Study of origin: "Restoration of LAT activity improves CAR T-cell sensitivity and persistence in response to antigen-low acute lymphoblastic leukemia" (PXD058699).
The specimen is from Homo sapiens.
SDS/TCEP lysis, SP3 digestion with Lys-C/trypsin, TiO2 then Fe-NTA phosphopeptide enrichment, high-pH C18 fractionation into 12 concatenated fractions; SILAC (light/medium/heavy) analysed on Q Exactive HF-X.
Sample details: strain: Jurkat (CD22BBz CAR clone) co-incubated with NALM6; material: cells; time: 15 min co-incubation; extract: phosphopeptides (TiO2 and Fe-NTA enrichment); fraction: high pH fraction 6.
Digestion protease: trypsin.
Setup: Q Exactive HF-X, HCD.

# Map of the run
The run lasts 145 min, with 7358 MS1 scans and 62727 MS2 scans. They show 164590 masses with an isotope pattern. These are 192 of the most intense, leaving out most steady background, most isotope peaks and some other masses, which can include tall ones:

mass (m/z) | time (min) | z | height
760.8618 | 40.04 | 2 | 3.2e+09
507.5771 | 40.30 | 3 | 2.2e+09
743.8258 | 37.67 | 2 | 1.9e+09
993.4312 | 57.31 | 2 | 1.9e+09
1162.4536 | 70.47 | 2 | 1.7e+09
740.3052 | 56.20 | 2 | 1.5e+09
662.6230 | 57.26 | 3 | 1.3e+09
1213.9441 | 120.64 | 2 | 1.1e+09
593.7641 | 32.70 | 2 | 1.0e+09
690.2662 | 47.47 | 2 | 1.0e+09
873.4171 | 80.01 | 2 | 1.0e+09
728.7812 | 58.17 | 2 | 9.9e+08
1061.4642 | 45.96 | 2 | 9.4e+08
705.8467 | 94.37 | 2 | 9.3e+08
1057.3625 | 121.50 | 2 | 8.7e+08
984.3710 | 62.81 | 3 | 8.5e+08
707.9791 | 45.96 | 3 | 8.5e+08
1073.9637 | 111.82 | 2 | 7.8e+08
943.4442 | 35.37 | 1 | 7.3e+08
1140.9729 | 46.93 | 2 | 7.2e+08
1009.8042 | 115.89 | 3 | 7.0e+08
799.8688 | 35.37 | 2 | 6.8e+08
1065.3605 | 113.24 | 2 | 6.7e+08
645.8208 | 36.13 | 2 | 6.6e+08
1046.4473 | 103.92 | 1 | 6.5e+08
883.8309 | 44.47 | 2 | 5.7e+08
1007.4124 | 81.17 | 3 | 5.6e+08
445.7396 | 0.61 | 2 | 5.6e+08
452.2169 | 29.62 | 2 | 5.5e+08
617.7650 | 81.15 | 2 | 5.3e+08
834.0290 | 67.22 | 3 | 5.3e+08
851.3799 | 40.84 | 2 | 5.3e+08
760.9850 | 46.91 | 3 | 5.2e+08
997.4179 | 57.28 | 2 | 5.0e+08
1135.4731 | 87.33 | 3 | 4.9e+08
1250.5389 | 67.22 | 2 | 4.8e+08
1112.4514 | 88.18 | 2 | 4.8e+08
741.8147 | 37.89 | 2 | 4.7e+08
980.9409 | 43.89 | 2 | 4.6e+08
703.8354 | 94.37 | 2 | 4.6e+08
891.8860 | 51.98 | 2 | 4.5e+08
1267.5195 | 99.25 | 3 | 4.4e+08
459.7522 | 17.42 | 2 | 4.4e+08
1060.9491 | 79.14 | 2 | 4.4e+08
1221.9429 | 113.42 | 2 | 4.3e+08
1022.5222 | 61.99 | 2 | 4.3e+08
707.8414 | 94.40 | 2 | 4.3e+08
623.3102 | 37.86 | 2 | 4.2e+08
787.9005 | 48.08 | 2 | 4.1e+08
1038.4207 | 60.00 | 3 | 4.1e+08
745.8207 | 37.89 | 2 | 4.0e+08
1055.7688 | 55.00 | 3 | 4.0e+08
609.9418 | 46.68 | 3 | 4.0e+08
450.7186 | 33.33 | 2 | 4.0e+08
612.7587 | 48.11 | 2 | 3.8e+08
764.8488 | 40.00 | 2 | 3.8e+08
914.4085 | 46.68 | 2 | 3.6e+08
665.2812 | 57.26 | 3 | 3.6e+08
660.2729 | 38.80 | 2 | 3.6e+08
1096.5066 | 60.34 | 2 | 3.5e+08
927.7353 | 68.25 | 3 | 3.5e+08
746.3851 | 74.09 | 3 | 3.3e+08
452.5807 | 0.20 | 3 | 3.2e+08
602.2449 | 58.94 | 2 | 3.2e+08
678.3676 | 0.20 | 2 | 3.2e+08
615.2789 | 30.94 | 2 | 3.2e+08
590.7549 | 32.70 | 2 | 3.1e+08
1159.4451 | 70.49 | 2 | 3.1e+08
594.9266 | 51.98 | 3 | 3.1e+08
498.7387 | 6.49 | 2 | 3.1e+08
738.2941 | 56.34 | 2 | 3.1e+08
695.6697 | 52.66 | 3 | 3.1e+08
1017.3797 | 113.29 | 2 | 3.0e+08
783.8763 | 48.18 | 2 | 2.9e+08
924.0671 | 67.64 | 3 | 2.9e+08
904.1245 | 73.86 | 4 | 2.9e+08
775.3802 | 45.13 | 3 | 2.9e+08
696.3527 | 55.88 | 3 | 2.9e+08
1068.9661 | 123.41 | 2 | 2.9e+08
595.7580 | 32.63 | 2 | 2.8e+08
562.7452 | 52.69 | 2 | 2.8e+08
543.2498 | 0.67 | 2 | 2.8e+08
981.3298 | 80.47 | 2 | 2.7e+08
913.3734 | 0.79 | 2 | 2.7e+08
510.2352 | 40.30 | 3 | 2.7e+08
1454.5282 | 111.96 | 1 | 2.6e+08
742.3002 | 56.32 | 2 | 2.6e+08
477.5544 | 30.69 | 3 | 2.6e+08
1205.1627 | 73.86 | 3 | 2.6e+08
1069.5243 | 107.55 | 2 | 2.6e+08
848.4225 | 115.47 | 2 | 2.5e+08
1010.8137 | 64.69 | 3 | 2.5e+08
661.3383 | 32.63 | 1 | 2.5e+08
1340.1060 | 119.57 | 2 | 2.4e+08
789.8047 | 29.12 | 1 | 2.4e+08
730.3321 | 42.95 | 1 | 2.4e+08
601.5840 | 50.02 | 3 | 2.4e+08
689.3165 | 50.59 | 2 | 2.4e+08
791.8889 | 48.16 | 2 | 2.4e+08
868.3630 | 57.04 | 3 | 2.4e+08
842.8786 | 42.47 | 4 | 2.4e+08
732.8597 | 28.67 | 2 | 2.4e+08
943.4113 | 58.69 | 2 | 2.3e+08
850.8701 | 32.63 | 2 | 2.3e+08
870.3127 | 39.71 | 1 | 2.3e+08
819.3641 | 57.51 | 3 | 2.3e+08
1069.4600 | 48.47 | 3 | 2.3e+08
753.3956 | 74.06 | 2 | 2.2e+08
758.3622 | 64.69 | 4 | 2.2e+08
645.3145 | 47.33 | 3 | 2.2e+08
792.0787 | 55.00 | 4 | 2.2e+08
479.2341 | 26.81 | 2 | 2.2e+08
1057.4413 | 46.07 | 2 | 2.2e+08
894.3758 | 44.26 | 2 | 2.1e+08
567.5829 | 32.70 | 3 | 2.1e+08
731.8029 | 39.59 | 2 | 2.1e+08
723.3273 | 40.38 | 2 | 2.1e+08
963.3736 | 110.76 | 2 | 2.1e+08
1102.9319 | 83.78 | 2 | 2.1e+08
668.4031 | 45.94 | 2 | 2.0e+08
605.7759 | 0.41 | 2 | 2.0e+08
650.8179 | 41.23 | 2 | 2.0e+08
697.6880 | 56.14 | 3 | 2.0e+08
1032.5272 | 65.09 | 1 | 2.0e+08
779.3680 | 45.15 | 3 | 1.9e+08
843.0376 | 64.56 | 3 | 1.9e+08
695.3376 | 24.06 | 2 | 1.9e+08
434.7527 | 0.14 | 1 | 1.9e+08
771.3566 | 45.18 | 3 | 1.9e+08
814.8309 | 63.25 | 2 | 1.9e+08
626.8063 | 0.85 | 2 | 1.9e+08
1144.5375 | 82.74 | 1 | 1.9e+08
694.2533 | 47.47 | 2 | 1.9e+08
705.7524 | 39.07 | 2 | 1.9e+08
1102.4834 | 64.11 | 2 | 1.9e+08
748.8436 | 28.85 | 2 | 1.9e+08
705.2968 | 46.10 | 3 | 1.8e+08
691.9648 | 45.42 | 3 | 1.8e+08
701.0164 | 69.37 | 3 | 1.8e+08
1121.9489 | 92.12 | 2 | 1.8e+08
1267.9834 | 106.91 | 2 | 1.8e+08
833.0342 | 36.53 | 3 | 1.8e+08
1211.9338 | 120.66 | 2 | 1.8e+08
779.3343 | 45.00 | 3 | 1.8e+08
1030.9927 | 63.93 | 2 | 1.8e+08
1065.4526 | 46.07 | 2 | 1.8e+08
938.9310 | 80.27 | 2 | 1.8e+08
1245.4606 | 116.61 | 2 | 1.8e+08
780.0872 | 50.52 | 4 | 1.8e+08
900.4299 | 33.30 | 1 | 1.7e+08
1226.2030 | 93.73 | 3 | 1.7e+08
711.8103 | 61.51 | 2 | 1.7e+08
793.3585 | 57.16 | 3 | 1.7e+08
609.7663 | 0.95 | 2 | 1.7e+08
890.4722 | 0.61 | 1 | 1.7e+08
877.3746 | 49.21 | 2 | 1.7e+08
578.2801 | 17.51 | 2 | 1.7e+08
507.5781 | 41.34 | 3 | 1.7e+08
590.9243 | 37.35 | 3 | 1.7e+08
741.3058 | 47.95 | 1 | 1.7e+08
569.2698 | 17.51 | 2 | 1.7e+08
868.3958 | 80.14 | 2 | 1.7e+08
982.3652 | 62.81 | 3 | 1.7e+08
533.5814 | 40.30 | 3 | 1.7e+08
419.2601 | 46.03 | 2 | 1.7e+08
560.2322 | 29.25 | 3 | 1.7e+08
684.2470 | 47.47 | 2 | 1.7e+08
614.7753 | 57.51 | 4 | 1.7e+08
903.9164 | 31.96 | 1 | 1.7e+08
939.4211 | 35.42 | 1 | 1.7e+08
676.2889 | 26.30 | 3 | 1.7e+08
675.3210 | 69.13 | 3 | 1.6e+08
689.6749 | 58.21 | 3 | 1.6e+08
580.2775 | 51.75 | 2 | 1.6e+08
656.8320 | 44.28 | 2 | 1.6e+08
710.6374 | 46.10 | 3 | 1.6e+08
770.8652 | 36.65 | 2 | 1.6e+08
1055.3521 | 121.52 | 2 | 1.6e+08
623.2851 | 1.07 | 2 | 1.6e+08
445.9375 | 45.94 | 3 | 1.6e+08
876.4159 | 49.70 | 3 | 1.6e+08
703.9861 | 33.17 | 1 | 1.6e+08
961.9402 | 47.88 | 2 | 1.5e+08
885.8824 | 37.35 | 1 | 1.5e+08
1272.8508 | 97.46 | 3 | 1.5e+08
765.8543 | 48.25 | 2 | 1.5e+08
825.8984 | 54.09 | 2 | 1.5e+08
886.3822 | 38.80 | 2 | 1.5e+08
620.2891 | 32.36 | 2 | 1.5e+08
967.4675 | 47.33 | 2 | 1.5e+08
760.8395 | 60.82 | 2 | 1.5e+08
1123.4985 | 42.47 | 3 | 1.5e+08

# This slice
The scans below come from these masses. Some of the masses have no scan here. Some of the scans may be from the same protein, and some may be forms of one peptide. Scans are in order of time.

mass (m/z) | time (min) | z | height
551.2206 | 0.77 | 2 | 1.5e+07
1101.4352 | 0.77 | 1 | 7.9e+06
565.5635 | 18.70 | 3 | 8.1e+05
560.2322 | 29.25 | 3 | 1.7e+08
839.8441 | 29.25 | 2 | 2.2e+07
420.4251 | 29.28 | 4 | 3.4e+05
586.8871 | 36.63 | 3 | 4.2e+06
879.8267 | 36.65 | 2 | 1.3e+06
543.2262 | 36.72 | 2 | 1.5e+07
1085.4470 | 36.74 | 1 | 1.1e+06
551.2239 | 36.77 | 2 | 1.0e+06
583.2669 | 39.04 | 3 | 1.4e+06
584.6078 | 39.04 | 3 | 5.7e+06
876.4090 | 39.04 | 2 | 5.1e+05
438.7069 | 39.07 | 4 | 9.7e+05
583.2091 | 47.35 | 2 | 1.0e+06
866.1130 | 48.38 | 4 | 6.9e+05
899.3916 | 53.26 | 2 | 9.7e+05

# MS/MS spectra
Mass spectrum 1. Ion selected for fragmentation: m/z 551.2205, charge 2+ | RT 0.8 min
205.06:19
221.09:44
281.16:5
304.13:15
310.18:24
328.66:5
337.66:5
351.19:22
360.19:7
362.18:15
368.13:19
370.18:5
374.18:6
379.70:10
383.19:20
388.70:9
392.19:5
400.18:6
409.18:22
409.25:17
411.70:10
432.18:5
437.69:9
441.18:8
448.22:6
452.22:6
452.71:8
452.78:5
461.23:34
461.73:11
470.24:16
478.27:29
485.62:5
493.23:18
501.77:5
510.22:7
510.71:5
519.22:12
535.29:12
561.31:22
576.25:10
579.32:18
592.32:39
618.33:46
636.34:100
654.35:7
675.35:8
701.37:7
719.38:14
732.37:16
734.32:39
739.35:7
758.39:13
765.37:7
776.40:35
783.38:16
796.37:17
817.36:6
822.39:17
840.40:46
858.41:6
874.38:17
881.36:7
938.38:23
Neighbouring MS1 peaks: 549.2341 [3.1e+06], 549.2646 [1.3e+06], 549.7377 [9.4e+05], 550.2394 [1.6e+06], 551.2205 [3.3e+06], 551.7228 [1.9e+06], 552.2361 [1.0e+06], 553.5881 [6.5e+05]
Explained peaks: 221.09: b2, 304.13: b3-CH4SO, 310.18: y2, 368.13: b3, 392.19: y7-H3PO4^2, 409.18: y7-CH4SO^2, 409.25: y3, 432.18: y7-H2O^2, 441.18: y7^2, 478.27: y4-H3PO4, 519.22: parent-CH4SO^2, 576.25: y4, 579.32: y5-H3PO4, 636.34: y6-H3PO4, 734.32: y6, 783.38: y7-H3PO4, 817.36: y7-CH4SO, 840.40: y8-H3PO4, 874.38: y8-CH4SO, 881.36: y7, 938.38: y8
Call: YGM(+15.99)GTS(+79.97)VER(+6.02)
ID confidence: 90%

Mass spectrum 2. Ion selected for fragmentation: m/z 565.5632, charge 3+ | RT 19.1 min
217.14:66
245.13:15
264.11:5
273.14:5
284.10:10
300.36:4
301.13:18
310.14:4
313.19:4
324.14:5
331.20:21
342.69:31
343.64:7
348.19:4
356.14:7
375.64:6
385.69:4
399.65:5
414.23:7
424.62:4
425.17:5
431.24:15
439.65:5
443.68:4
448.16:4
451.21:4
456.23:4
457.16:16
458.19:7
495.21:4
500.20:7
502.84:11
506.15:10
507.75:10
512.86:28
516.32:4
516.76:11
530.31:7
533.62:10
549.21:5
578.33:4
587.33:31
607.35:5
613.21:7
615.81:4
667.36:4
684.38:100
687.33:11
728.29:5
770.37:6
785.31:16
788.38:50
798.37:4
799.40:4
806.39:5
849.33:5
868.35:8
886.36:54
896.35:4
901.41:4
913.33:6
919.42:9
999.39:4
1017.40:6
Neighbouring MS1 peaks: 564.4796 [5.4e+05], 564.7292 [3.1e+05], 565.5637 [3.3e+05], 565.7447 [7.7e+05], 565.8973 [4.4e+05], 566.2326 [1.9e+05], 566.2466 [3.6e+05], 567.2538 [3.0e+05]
Explained peaks: 273.14: a2, 301.13: b2, 342.69: y6^2, 356.14: b6-H3PO4^2, 399.65: b7-H3PO4^2, 431.24: y3, 457.16: b8-H3PO4^2, 495.21: b4, 506.15: b8^2, 530.31: y4, 587.33: y5, 667.36: y6-NH3, 684.38: y6, 799.40: y7, 913.33: b8-H3PO4
Call: YHGHS(+79.97)M(+15.99)SDPGVSYR(+6.02)
ID confidence: 85%
Alternatives: YHGHSM(+15.99)S(+79.97)DPGVSYR(+6.02) (prob. 15%)
Too few site-determining ions to place the modification firmly.

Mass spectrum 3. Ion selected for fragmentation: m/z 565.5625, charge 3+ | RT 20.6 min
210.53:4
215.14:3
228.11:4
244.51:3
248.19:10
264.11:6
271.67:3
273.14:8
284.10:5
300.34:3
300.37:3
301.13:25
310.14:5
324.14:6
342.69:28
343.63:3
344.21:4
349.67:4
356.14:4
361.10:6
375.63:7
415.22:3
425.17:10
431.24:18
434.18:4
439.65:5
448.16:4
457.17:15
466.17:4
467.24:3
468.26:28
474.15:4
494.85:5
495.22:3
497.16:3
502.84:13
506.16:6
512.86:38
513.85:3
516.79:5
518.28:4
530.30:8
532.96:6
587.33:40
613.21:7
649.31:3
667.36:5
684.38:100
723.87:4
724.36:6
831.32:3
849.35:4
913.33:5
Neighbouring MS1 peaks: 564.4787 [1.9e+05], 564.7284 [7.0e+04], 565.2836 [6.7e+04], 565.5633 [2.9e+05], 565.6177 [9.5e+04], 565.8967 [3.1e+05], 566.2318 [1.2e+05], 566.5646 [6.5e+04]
The same precursor as scan 2, but 2 min later. Shared peaks include scan 2's b2, b8^2, y3, y4, y5, y6 and y6^2.
Explained peaks: 273.14: a2, 301.13: b2, 342.69: y6^2, 344.21: y2, 356.14: b6-H3PO4^2, 431.24: y3, 457.17: b8-H3PO4^2, 506.16: b8^2, 530.30: y4, 587.33: y5, 667.36: y6-NH3, 684.38: y6, 913.33: b8-H3PO4
Call: YHGHS(+79.97)M(+15.99)SDPGVSYR(+6.02)
ID confidence: 80%
Alternatives: YHGHSM(+15.99)S(+79.97)DPGVSYR(+6.02) (prob. 15%)
Too few site-determining ions to place the modification firmly.

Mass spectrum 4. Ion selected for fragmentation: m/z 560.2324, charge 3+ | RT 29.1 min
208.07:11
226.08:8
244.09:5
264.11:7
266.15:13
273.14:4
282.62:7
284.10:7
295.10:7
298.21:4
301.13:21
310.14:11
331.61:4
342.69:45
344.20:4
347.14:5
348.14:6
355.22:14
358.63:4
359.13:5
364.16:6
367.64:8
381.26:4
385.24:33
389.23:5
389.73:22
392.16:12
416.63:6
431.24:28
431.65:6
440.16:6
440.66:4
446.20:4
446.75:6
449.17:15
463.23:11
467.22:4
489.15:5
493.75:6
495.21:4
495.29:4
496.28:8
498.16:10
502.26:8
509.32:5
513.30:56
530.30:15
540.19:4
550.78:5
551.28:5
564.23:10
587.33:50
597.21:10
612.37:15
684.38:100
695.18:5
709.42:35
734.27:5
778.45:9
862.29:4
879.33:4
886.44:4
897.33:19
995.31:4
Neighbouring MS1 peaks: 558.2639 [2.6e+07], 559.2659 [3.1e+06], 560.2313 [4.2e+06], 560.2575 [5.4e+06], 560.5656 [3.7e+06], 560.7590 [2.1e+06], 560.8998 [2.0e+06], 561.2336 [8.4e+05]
Against scan 2, this peptide measures about 15.99 Da lighter. Shared peaks include that scan's b2, b4, y3, y4, y5, y6 and y6^2. Moved by the same mass, divided by the ion's charge: that scan's b8^2 to 498.16.
Explained peaks: 273.14: a2, 282.62: b5-H3PO4^2, 301.13: b2, 331.61: b5^2, 342.69: y6^2, 344.20: y2, 348.14: b6-H3PO4^2, 431.24: y3, 449.17: b8-H3PO4^2, 467.22: a4, 489.15: b8-H2O^2, 495.21: b4, 498.16: b8^2, 530.30: y4, 564.23: b5-H3PO4, 587.33: y5, 684.38: y6, 886.44: y8, 897.33: b8-H3PO4, 995.31: b8
Call: YHGHS(+79.97)MSDPGVSYR(+6.02)
ID confidence: 99%

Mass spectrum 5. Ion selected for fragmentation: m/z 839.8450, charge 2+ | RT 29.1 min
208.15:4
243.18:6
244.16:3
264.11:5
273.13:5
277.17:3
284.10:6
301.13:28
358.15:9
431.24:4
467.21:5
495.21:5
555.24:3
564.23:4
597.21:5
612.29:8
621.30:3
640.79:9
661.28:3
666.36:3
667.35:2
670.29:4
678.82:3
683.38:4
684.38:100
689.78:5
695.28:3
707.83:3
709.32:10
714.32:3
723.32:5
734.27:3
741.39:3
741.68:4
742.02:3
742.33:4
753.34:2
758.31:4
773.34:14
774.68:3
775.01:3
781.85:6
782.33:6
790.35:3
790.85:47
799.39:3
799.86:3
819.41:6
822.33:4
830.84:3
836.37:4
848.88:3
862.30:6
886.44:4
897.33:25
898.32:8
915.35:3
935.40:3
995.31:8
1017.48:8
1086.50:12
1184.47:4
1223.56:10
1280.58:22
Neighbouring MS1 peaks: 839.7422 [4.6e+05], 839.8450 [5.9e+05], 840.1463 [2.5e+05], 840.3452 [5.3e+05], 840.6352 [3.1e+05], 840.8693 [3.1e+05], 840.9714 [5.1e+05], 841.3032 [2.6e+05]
Same neutral mass as scan 4, at another charge and at about the same time. Shared peaks include that scan's b2, b4, b8, y3, y6 and y8.
Explained peaks: 273.13: a2, 301.13: b2, 358.15: b3, 431.24: y3, 467.21: a4, 495.21: b4, 564.23: b5-H3PO4, 612.29: y11-H3PO4^2, 640.79: y12-H3PO4^2, 666.36: y6-H2O, 667.35: y6-NH3, 684.38: y6, 689.78: y12^2, 709.32: y13-H3PO4^2, 758.31: y13^2, 790.85: parent-H3PO4^2, 830.84: parent-H2O^2, 886.44: y8, 897.33: b8-H3PO4, 995.31: b8, 1017.48: y9, 1086.50: y10-H3PO4, 1184.47: y10, 1223.56: y11-H3PO4, 1280.58: y12-H3PO4
Call: YHGHS(+79.97)MSDPGVSYR(+6.02)
ID confidence: 99%

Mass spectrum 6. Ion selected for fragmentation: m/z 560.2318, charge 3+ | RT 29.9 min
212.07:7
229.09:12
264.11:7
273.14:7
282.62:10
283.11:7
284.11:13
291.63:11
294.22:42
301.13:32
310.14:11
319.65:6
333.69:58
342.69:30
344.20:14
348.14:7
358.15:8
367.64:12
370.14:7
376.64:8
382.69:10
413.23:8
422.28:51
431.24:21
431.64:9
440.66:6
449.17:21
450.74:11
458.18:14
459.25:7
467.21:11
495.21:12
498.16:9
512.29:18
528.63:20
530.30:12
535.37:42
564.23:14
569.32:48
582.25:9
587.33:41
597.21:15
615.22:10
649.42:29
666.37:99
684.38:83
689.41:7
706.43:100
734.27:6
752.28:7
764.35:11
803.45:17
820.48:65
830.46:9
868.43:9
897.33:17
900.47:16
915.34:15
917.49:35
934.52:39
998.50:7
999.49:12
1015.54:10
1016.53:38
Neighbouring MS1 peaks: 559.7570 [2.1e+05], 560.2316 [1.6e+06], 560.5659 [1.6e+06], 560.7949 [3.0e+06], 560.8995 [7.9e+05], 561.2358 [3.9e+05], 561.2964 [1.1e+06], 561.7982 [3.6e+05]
Same precursor as scan 4. A modification may sit on another residue here, which would move the fragments between the two sites. Recurring here: scan 4's b4, b8^2, y2, y3, y4, y5, y6 and y6^2.
Explained peaks: 273.14: a2, 282.62: b5-H2O^2, 291.63: b5^2, 301.13: b2, 333.69: y6-H2O^2, 342.69: y6^2, 344.20: y2, 348.14: b6-H2O^2, 358.15: b3, 413.23: y3-H2O, 431.24: y3, 431.64: b7-H2O^2, 449.17: b8-H3PO4^2, 467.21: a4, 495.21: b4, 498.16: b8^2, 512.29: y4-H2O, 530.30: y4, 564.23: b5-H2O, 569.32: y5-H2O, 582.25: b5, 587.33: y5, 666.37: y6-H2O, 684.38: y6, 868.43: y8-H3PO4, 897.33: b8-H3PO4
Call: YHGHSMS(+79.97)DPGVSYR(+6.02)
ID confidence: 70%
Alternatives: YHGHS(+79.97)MSDPGVSYR(+6.02) (prob. 25%)
Too few site-determining ions to place the modification firmly.

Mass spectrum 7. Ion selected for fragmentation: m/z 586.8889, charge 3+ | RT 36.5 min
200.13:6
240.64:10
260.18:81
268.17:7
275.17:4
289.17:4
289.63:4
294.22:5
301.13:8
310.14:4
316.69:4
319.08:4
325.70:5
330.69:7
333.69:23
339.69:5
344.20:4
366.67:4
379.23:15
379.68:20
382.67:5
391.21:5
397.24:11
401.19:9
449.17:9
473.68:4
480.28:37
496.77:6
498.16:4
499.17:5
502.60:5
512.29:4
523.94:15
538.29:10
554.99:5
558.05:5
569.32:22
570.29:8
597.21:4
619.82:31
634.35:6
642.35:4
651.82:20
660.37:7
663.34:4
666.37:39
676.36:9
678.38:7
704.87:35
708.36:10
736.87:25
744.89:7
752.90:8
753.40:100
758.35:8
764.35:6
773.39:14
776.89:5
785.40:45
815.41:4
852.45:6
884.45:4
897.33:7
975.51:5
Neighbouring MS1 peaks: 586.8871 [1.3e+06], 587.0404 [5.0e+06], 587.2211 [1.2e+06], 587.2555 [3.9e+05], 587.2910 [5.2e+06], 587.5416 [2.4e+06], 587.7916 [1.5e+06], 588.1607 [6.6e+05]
Explained peaks: 301.13: b2, 333.69: y6-H3PO4^2, 344.20: y2, 382.67: y6^2, 449.17: b8-H3PO4^2, 498.16: b8^2, 512.29: y4-H3PO4, 569.32: y5-H3PO4, 666.37: y6-H3PO4, 764.35: y6, 897.33: b8-H3PO4
Call: YHGHS(+79.97)MSDPGVS(+79.97)YR(+6.02)
ID confidence: 45%
Alternatives: YHGHSMS(+79.97)DPGVS(+79.97)YR(+6.02) (prob. 30%); something else (prob. 25%)
Too few site-determining ions to place the modification firmly.

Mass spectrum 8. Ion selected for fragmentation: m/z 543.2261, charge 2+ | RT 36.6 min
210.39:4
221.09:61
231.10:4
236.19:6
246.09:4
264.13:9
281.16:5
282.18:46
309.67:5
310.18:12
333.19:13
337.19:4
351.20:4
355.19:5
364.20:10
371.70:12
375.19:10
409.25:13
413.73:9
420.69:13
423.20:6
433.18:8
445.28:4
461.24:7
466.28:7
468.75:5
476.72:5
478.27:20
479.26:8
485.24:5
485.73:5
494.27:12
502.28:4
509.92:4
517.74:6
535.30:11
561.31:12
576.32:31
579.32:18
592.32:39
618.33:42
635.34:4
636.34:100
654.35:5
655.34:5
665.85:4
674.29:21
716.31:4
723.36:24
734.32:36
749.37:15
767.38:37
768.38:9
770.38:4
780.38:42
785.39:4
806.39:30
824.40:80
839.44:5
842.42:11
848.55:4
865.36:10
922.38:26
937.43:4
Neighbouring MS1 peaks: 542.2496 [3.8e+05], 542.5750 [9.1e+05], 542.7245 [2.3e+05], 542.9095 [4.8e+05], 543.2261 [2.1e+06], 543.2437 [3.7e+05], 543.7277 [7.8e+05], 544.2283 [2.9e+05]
Compared with scan 1, this peptide measures about 15.99 Da lighter. Recurring here: that scan's b2, y2, y3 and y6. Moved by the same mass, divided by the ion's charge: that scan's y7 to 865.36, y7^2 to 433.18, y8 to 922.38.
Explained peaks: 221.09: b2, 246.09: int GMG, 310.18: y2, 409.25: y3, 433.18: y7^2, 478.27: y4-H3PO4, 579.32: y5-H3PO4, 636.34: y6-H3PO4, 716.31: y6-H2O, 734.32: y6, 767.38: y7-H3PO4, 824.40: y8-H3PO4, 865.36: y7, 922.38: y8
Call: YGMGTS(+79.97)VER(+6.02)
ID confidence: 98%

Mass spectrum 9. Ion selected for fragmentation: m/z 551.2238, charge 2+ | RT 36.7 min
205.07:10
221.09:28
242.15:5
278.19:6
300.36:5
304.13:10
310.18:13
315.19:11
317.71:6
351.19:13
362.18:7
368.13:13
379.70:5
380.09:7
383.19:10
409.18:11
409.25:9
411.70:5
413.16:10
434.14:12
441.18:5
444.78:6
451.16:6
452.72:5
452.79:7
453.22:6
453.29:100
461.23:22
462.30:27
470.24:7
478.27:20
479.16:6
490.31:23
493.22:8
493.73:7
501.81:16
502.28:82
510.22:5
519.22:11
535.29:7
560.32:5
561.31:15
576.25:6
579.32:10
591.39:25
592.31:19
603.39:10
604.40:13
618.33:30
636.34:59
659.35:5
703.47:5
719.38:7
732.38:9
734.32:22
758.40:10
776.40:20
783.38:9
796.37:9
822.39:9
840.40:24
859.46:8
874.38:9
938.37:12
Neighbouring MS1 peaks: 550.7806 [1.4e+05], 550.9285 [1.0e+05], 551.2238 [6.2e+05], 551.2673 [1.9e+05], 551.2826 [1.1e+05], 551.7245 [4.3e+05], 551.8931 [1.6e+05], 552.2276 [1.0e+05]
Same precursor as scan 1, but 36 min later. The peaks in common include scan 1's b2, b3, y2, y3, y4, y6, y7^2 and y8.
Explained peaks: 221.09: b2, 304.13: b3-CH4SO, 310.18: y2, 368.13: b3, 409.18: y7-CH4SO^2, 409.25: y3, 441.18: y7^2, 478.27: y4-H3PO4, 576.25: y4, 579.32: y5-H3PO4, 636.34: y6-H3PO4, 734.32: y6, 783.38: y7-H3PO4, 840.40: y8-H3PO4, 874.38: y8-CH4SO, 938.37: y8
Call: YGM(+15.99)GTS(+79.97)VER(+6.02)
ID confidence: 99%

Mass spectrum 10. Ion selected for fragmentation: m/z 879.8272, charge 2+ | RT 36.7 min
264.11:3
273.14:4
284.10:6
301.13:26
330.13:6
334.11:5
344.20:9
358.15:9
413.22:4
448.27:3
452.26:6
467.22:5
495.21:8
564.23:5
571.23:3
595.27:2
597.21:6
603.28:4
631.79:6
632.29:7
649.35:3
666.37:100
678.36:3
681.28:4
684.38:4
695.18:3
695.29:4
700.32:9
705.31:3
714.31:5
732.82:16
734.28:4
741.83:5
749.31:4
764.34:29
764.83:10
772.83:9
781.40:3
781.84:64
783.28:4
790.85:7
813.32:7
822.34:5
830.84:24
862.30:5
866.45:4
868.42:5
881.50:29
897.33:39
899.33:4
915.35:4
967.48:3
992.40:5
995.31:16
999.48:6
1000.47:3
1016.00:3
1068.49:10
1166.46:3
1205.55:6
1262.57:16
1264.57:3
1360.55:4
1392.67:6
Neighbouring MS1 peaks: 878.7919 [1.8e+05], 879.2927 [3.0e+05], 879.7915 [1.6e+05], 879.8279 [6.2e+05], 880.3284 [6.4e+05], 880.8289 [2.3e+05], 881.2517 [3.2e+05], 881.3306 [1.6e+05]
Relative to scan 5, this peptide measures about 79.96 Da heavier. Shared peaks include scan 5's b2, b3, b4 and b8. Shifted by that mass: that scan's y6 to 764.34.
Explained peaks: 273.14: a2, 301.13: b2, 344.20: y2, 358.15: b3, 413.22: y3-H3PO4, 467.22: a4, 495.21: b4, 564.23: b5-H3PO4, 666.37: y6-H3PO4, 749.31: y13-H3PO4^2, 764.34: y6, 781.40: y7-H3PO4, 830.84: parent-H3PO4^2, 868.42: y8-H3PO4, 897.33: b8-H3PO4, 995.31: b8, 999.48: y9-H3PO4, 1166.46: y10-H3PO4, 1360.55: y12-H3PO4
Call: YHGHS(+79.97)MSDPGVS(+79.97)YR(+6.02)
ID confidence: 99%

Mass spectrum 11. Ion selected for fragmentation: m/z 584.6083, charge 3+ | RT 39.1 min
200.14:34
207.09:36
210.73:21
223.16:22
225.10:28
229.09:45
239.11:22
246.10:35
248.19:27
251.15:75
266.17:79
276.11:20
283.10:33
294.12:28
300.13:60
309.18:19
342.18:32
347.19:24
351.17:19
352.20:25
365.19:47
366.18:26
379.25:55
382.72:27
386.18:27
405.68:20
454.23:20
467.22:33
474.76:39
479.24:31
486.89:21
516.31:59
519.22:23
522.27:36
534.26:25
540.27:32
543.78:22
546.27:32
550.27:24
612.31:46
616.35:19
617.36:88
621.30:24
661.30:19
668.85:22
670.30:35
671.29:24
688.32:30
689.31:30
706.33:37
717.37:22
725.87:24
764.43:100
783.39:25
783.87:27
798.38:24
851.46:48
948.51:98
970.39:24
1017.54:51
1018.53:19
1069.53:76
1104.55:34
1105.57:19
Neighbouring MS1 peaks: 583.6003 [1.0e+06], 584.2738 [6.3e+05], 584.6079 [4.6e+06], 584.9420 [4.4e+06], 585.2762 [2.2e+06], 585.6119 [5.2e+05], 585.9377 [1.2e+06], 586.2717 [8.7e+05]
Explained peaks: 207.09: int HS-H2O, 223.16: int IH-CO, 225.10: int HS, 229.09: int NN, 239.11: int TH, 251.15: int IH, 266.17: y2, 283.10: b3-NH3, 300.13: b3, 309.18: y5^2, 342.18: int NNI, 352.20: int THL, 365.19: int NIH, 379.25: y3, 382.72: y6^2, 386.18: int FTH, 467.22: int THLD, 474.76: y8^2, 479.24: int NNIH, 516.31: y4, 550.27: b5, 617.36: y5, 661.30: y11-H2O^2, 670.30: y11^2, 706.33: b7-H3PO4, 764.43: y6, 783.87: y13^2, 851.46: y7, 948.51: y8, 970.39: b9-H2O, 1017.54: y9-H3PO4, 1104.55: y10-H3PO4
Call: ANNIHSS(+79.97)PSFTHLDK(+4.03)
ID confidence: 80%
Alternatives: ANNIHS(+79.97)SPSFTHLDK(+4.03) (prob. 20%)
Too few site-determining ions to place the modification firmly.

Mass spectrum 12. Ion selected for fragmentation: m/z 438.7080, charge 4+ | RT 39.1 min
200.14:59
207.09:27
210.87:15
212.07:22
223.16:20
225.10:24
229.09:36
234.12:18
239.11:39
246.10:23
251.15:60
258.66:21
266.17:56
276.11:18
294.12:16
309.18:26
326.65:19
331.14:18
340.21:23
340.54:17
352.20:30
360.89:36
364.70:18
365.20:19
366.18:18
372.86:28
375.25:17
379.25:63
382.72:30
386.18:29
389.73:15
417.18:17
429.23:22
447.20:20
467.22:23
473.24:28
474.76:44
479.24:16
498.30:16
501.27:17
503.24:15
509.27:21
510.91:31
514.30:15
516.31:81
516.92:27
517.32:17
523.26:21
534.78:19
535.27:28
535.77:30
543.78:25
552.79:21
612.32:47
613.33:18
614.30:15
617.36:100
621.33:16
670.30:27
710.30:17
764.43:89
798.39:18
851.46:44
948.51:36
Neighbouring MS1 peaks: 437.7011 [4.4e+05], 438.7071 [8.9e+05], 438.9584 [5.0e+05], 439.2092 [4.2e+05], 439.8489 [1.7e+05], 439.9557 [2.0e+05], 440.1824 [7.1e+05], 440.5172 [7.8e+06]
Explained peaks: 258.66: y4^2, 266.17: y2, 309.18: y5^2, 352.20: int THL, 365.20: int NIH, 366.18: int HLD, 379.25: y3, 382.72: y6^2, 386.18: int FTH, 447.20: y11^3, 467.22: int THLD, 474.76: y8^2, 479.24: int NNIH, 498.30: y4-H2O, 509.27: y9-H3PO4^2, 516.31: y4, 552.79: y10-H3PO4^2, 617.36: y5, 670.30: y11^2, 764.43: y6, 851.46: y7, 948.51: y8
Call: ANNIHSS(+79.97)PSFTHLDK(+4.03)
ID confidence: 95%

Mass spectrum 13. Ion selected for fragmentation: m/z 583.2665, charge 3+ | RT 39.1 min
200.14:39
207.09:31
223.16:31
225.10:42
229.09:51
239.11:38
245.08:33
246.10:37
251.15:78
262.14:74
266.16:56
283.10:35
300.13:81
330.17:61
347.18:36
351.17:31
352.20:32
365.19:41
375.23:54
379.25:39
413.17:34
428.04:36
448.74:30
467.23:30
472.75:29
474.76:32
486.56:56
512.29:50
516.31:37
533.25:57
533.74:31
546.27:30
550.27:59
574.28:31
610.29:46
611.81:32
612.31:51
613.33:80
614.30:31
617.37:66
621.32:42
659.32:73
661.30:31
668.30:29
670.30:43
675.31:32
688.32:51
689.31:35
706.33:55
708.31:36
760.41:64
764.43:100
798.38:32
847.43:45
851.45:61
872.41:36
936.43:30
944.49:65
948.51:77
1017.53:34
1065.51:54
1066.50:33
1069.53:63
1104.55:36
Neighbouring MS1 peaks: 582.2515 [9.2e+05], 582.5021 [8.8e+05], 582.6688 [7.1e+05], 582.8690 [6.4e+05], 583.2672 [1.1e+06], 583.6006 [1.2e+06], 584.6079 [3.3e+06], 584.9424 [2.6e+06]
Against scan 12, this peptide measures about 4.03 Da lighter. Moved by the same mass: that scan's y2 to 262.14, y3 to 375.23, y4 to 512.29, y5 to 613.33, y6 to 760.41.
Explained peaks: 262.14: y2, 283.10: b3-NH3, 300.13: b3, 352.20: int THL, 365.19: int NIH, 375.23: y3, 467.23: int THLD, 472.75: y8^2, 512.29: y4, 533.25: b5-NH3, 550.27: b5, 613.33: y5, 668.30: y11^2, 706.33: b7-H3PO4, 760.41: y6, 847.43: y7, 944.49: y8
Call: ANNIHSS(+79.97)PSFTHLDK
ID confidence: 70%
Alternatives: ANNIHS(+79.97)SPSFTHLDK (prob. 30%)
Too few site-determining ions to place the modification firmly.

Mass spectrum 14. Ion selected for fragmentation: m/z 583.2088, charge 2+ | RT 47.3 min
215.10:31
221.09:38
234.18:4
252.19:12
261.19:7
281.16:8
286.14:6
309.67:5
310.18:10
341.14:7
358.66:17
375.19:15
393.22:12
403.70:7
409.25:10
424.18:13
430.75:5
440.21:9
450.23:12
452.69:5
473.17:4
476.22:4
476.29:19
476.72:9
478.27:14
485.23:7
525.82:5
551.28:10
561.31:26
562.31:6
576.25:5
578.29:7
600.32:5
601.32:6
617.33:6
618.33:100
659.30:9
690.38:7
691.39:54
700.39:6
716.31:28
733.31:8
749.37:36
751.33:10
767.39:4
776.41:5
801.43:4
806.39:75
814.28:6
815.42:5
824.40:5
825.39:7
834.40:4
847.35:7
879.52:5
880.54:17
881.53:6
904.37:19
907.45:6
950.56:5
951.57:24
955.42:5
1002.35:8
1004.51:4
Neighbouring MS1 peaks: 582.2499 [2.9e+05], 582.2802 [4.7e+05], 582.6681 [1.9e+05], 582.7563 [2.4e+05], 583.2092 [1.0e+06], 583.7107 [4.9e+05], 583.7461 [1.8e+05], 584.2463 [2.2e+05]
Compared with scan 8, the neutral mass is about 79.97 Da heavier. Recurring here: that scan's b2, y2 and y3. Shifted by that mass, divided by the ion's charge: scan 8's y6 to 814.28, y7^2 to 473.17, y8 to 1002.35.
Explained peaks: 221.09: b2, 310.18: y2, 358.66: y6-H3PO4^2, 409.25: y3, 424.18: y7-H3PO4^2, 452.69: y8-H3PO4^2, 473.17: y7^2, 478.27: y4-H3PO4, 576.25: y4, 716.31: y6-H3PO4, 814.28: y6, 847.35: y7-H3PO4, 904.37: y8-H3PO4, 1002.35: y8
Call: YGMGT(+79.97)S(+79.97)VER(+6.02)
ID confidence: 99%

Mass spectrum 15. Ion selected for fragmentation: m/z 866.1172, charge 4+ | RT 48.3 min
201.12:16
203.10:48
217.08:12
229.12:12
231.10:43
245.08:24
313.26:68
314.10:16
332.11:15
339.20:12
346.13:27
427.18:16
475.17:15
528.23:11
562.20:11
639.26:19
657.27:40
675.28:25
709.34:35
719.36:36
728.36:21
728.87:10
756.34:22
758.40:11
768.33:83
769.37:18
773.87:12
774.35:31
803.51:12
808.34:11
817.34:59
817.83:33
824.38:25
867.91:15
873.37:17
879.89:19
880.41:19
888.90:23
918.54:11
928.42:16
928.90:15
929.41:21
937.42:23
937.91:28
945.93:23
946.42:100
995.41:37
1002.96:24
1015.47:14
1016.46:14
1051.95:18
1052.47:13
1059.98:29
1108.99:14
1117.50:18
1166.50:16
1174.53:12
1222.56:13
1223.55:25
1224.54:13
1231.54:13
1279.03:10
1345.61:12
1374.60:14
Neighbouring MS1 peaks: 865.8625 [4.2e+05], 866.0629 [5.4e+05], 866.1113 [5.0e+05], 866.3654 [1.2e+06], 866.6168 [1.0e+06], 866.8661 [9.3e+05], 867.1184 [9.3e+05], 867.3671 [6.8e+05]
Explained peaks: none made
Call: no peptide assigned

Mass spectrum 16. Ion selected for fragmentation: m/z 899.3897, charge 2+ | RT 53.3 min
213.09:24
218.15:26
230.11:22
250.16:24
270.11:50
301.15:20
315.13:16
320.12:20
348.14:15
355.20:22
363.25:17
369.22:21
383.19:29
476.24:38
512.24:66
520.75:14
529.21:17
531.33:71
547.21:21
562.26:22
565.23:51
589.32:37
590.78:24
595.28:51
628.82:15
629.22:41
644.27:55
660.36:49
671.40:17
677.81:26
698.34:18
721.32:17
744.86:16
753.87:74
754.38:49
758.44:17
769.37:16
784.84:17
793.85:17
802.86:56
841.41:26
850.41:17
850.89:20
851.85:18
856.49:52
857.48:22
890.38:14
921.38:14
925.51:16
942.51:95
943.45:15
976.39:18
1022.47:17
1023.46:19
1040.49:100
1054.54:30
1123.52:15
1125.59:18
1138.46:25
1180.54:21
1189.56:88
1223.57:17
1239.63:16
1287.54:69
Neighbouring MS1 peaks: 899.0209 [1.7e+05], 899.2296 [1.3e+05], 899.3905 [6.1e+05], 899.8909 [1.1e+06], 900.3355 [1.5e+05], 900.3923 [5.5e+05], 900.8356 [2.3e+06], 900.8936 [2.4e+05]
Explained peaks: 213.09: b2-NH3, 218.15: y2, 230.11: b2, 301.15: b3, 315.13: int NAE, 476.24: y4, 512.24: y9^2, 589.32: y5, 660.36: y6, 784.84: y14^2, 850.41: parent-H3PO4^2, 856.49: y8, 890.38: parent-H2O^2, 925.51: y9-H3PO4, 1054.54: y10-H3PO4, 1125.59: y11-H3PO4, 1223.57: y11, 1239.63: y12-H3PO4
Call: QTAC(+57.02)NAES(+79.97)PVALEEAK
ID confidence: 99%

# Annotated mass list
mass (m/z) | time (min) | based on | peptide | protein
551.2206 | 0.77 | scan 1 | YGM(+15.99)GTS(+79.97)VER(+6.02) | PDHA1
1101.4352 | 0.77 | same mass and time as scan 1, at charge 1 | YGM(+15.99)GTS(+79.97)VER(+6.02) | PDHA1
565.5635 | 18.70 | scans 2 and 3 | YHGHS(+79.97)M(+15.99)SDPGVSYR(+6.02) (site uncertain) | PDHA1 (or a close relative)
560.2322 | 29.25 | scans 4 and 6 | YHGHS(+79.97)MSDPGVSYR(+6.02) | PDHA1 (or a close relative)
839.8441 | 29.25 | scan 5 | YHGHS(+79.97)MSDPGVSYR(+6.02) | PDHA1 (or a close relative)
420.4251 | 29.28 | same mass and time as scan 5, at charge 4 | YHGHS(+79.97)MSDPGVSYR(+6.02) | PDHA1 (or a close relative)
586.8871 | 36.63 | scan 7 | YHGHS(+79.97)MSDPGVS(+79.97)YR(+6.02) (only a guess) | PDHA1 (or a close relative), if the peptide is right
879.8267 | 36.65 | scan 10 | YHGHS(+79.97)MSDPGVS(+79.97)YR(+6.02) | PDHA1 (or a close relative)
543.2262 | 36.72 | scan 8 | YGMGTS(+79.97)VER(+6.02) | PDHA1
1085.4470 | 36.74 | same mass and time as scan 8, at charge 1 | YGMGTS(+79.97)VER(+6.02) | PDHA1
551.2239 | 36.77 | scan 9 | YGM(+15.99)GTS(+79.97)VER(+6.02) | PDHA1
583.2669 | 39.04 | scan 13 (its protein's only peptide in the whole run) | ANNIHSS(+79.97)PSFTHLDK (site uncertain) | MCPH1 (rests on one peptide)
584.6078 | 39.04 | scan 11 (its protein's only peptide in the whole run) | ANNIHSS(+79.97)PSFTHLDK(+4.03) (site uncertain) | MCPH1 (rests on one peptide)
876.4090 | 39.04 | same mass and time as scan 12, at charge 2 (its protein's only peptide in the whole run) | ANNIHSS(+79.97)PSFTHLDK(+4.03) | MCPH1 (rests on one peptide)
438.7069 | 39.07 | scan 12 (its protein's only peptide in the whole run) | ANNIHSS(+79.97)PSFTHLDK(+4.03) | MCPH1 (rests on one peptide)
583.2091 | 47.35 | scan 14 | YGMGT(+79.97)S(+79.97)VER(+6.02) | PDHA1
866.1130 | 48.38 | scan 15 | unknown | -
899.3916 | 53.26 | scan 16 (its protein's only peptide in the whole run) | QTAC(+57.02)NAES(+79.97)PVALEEAK | HEXIM2 (rests on one peptide)

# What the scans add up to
- Scans 1, 2, 3, 4, 5, 6, 8, 9, 10 and 14: 2 peptides of Pyruvate dehydrogenase E1 component subunit alpha, somatic form, mitochondrial (PDHA1, P08559). These scans cover residues 227-235 and 289-302 of its 390 residues. 1 of the peptides could also come from a close relative. Scan 7 may belong here too.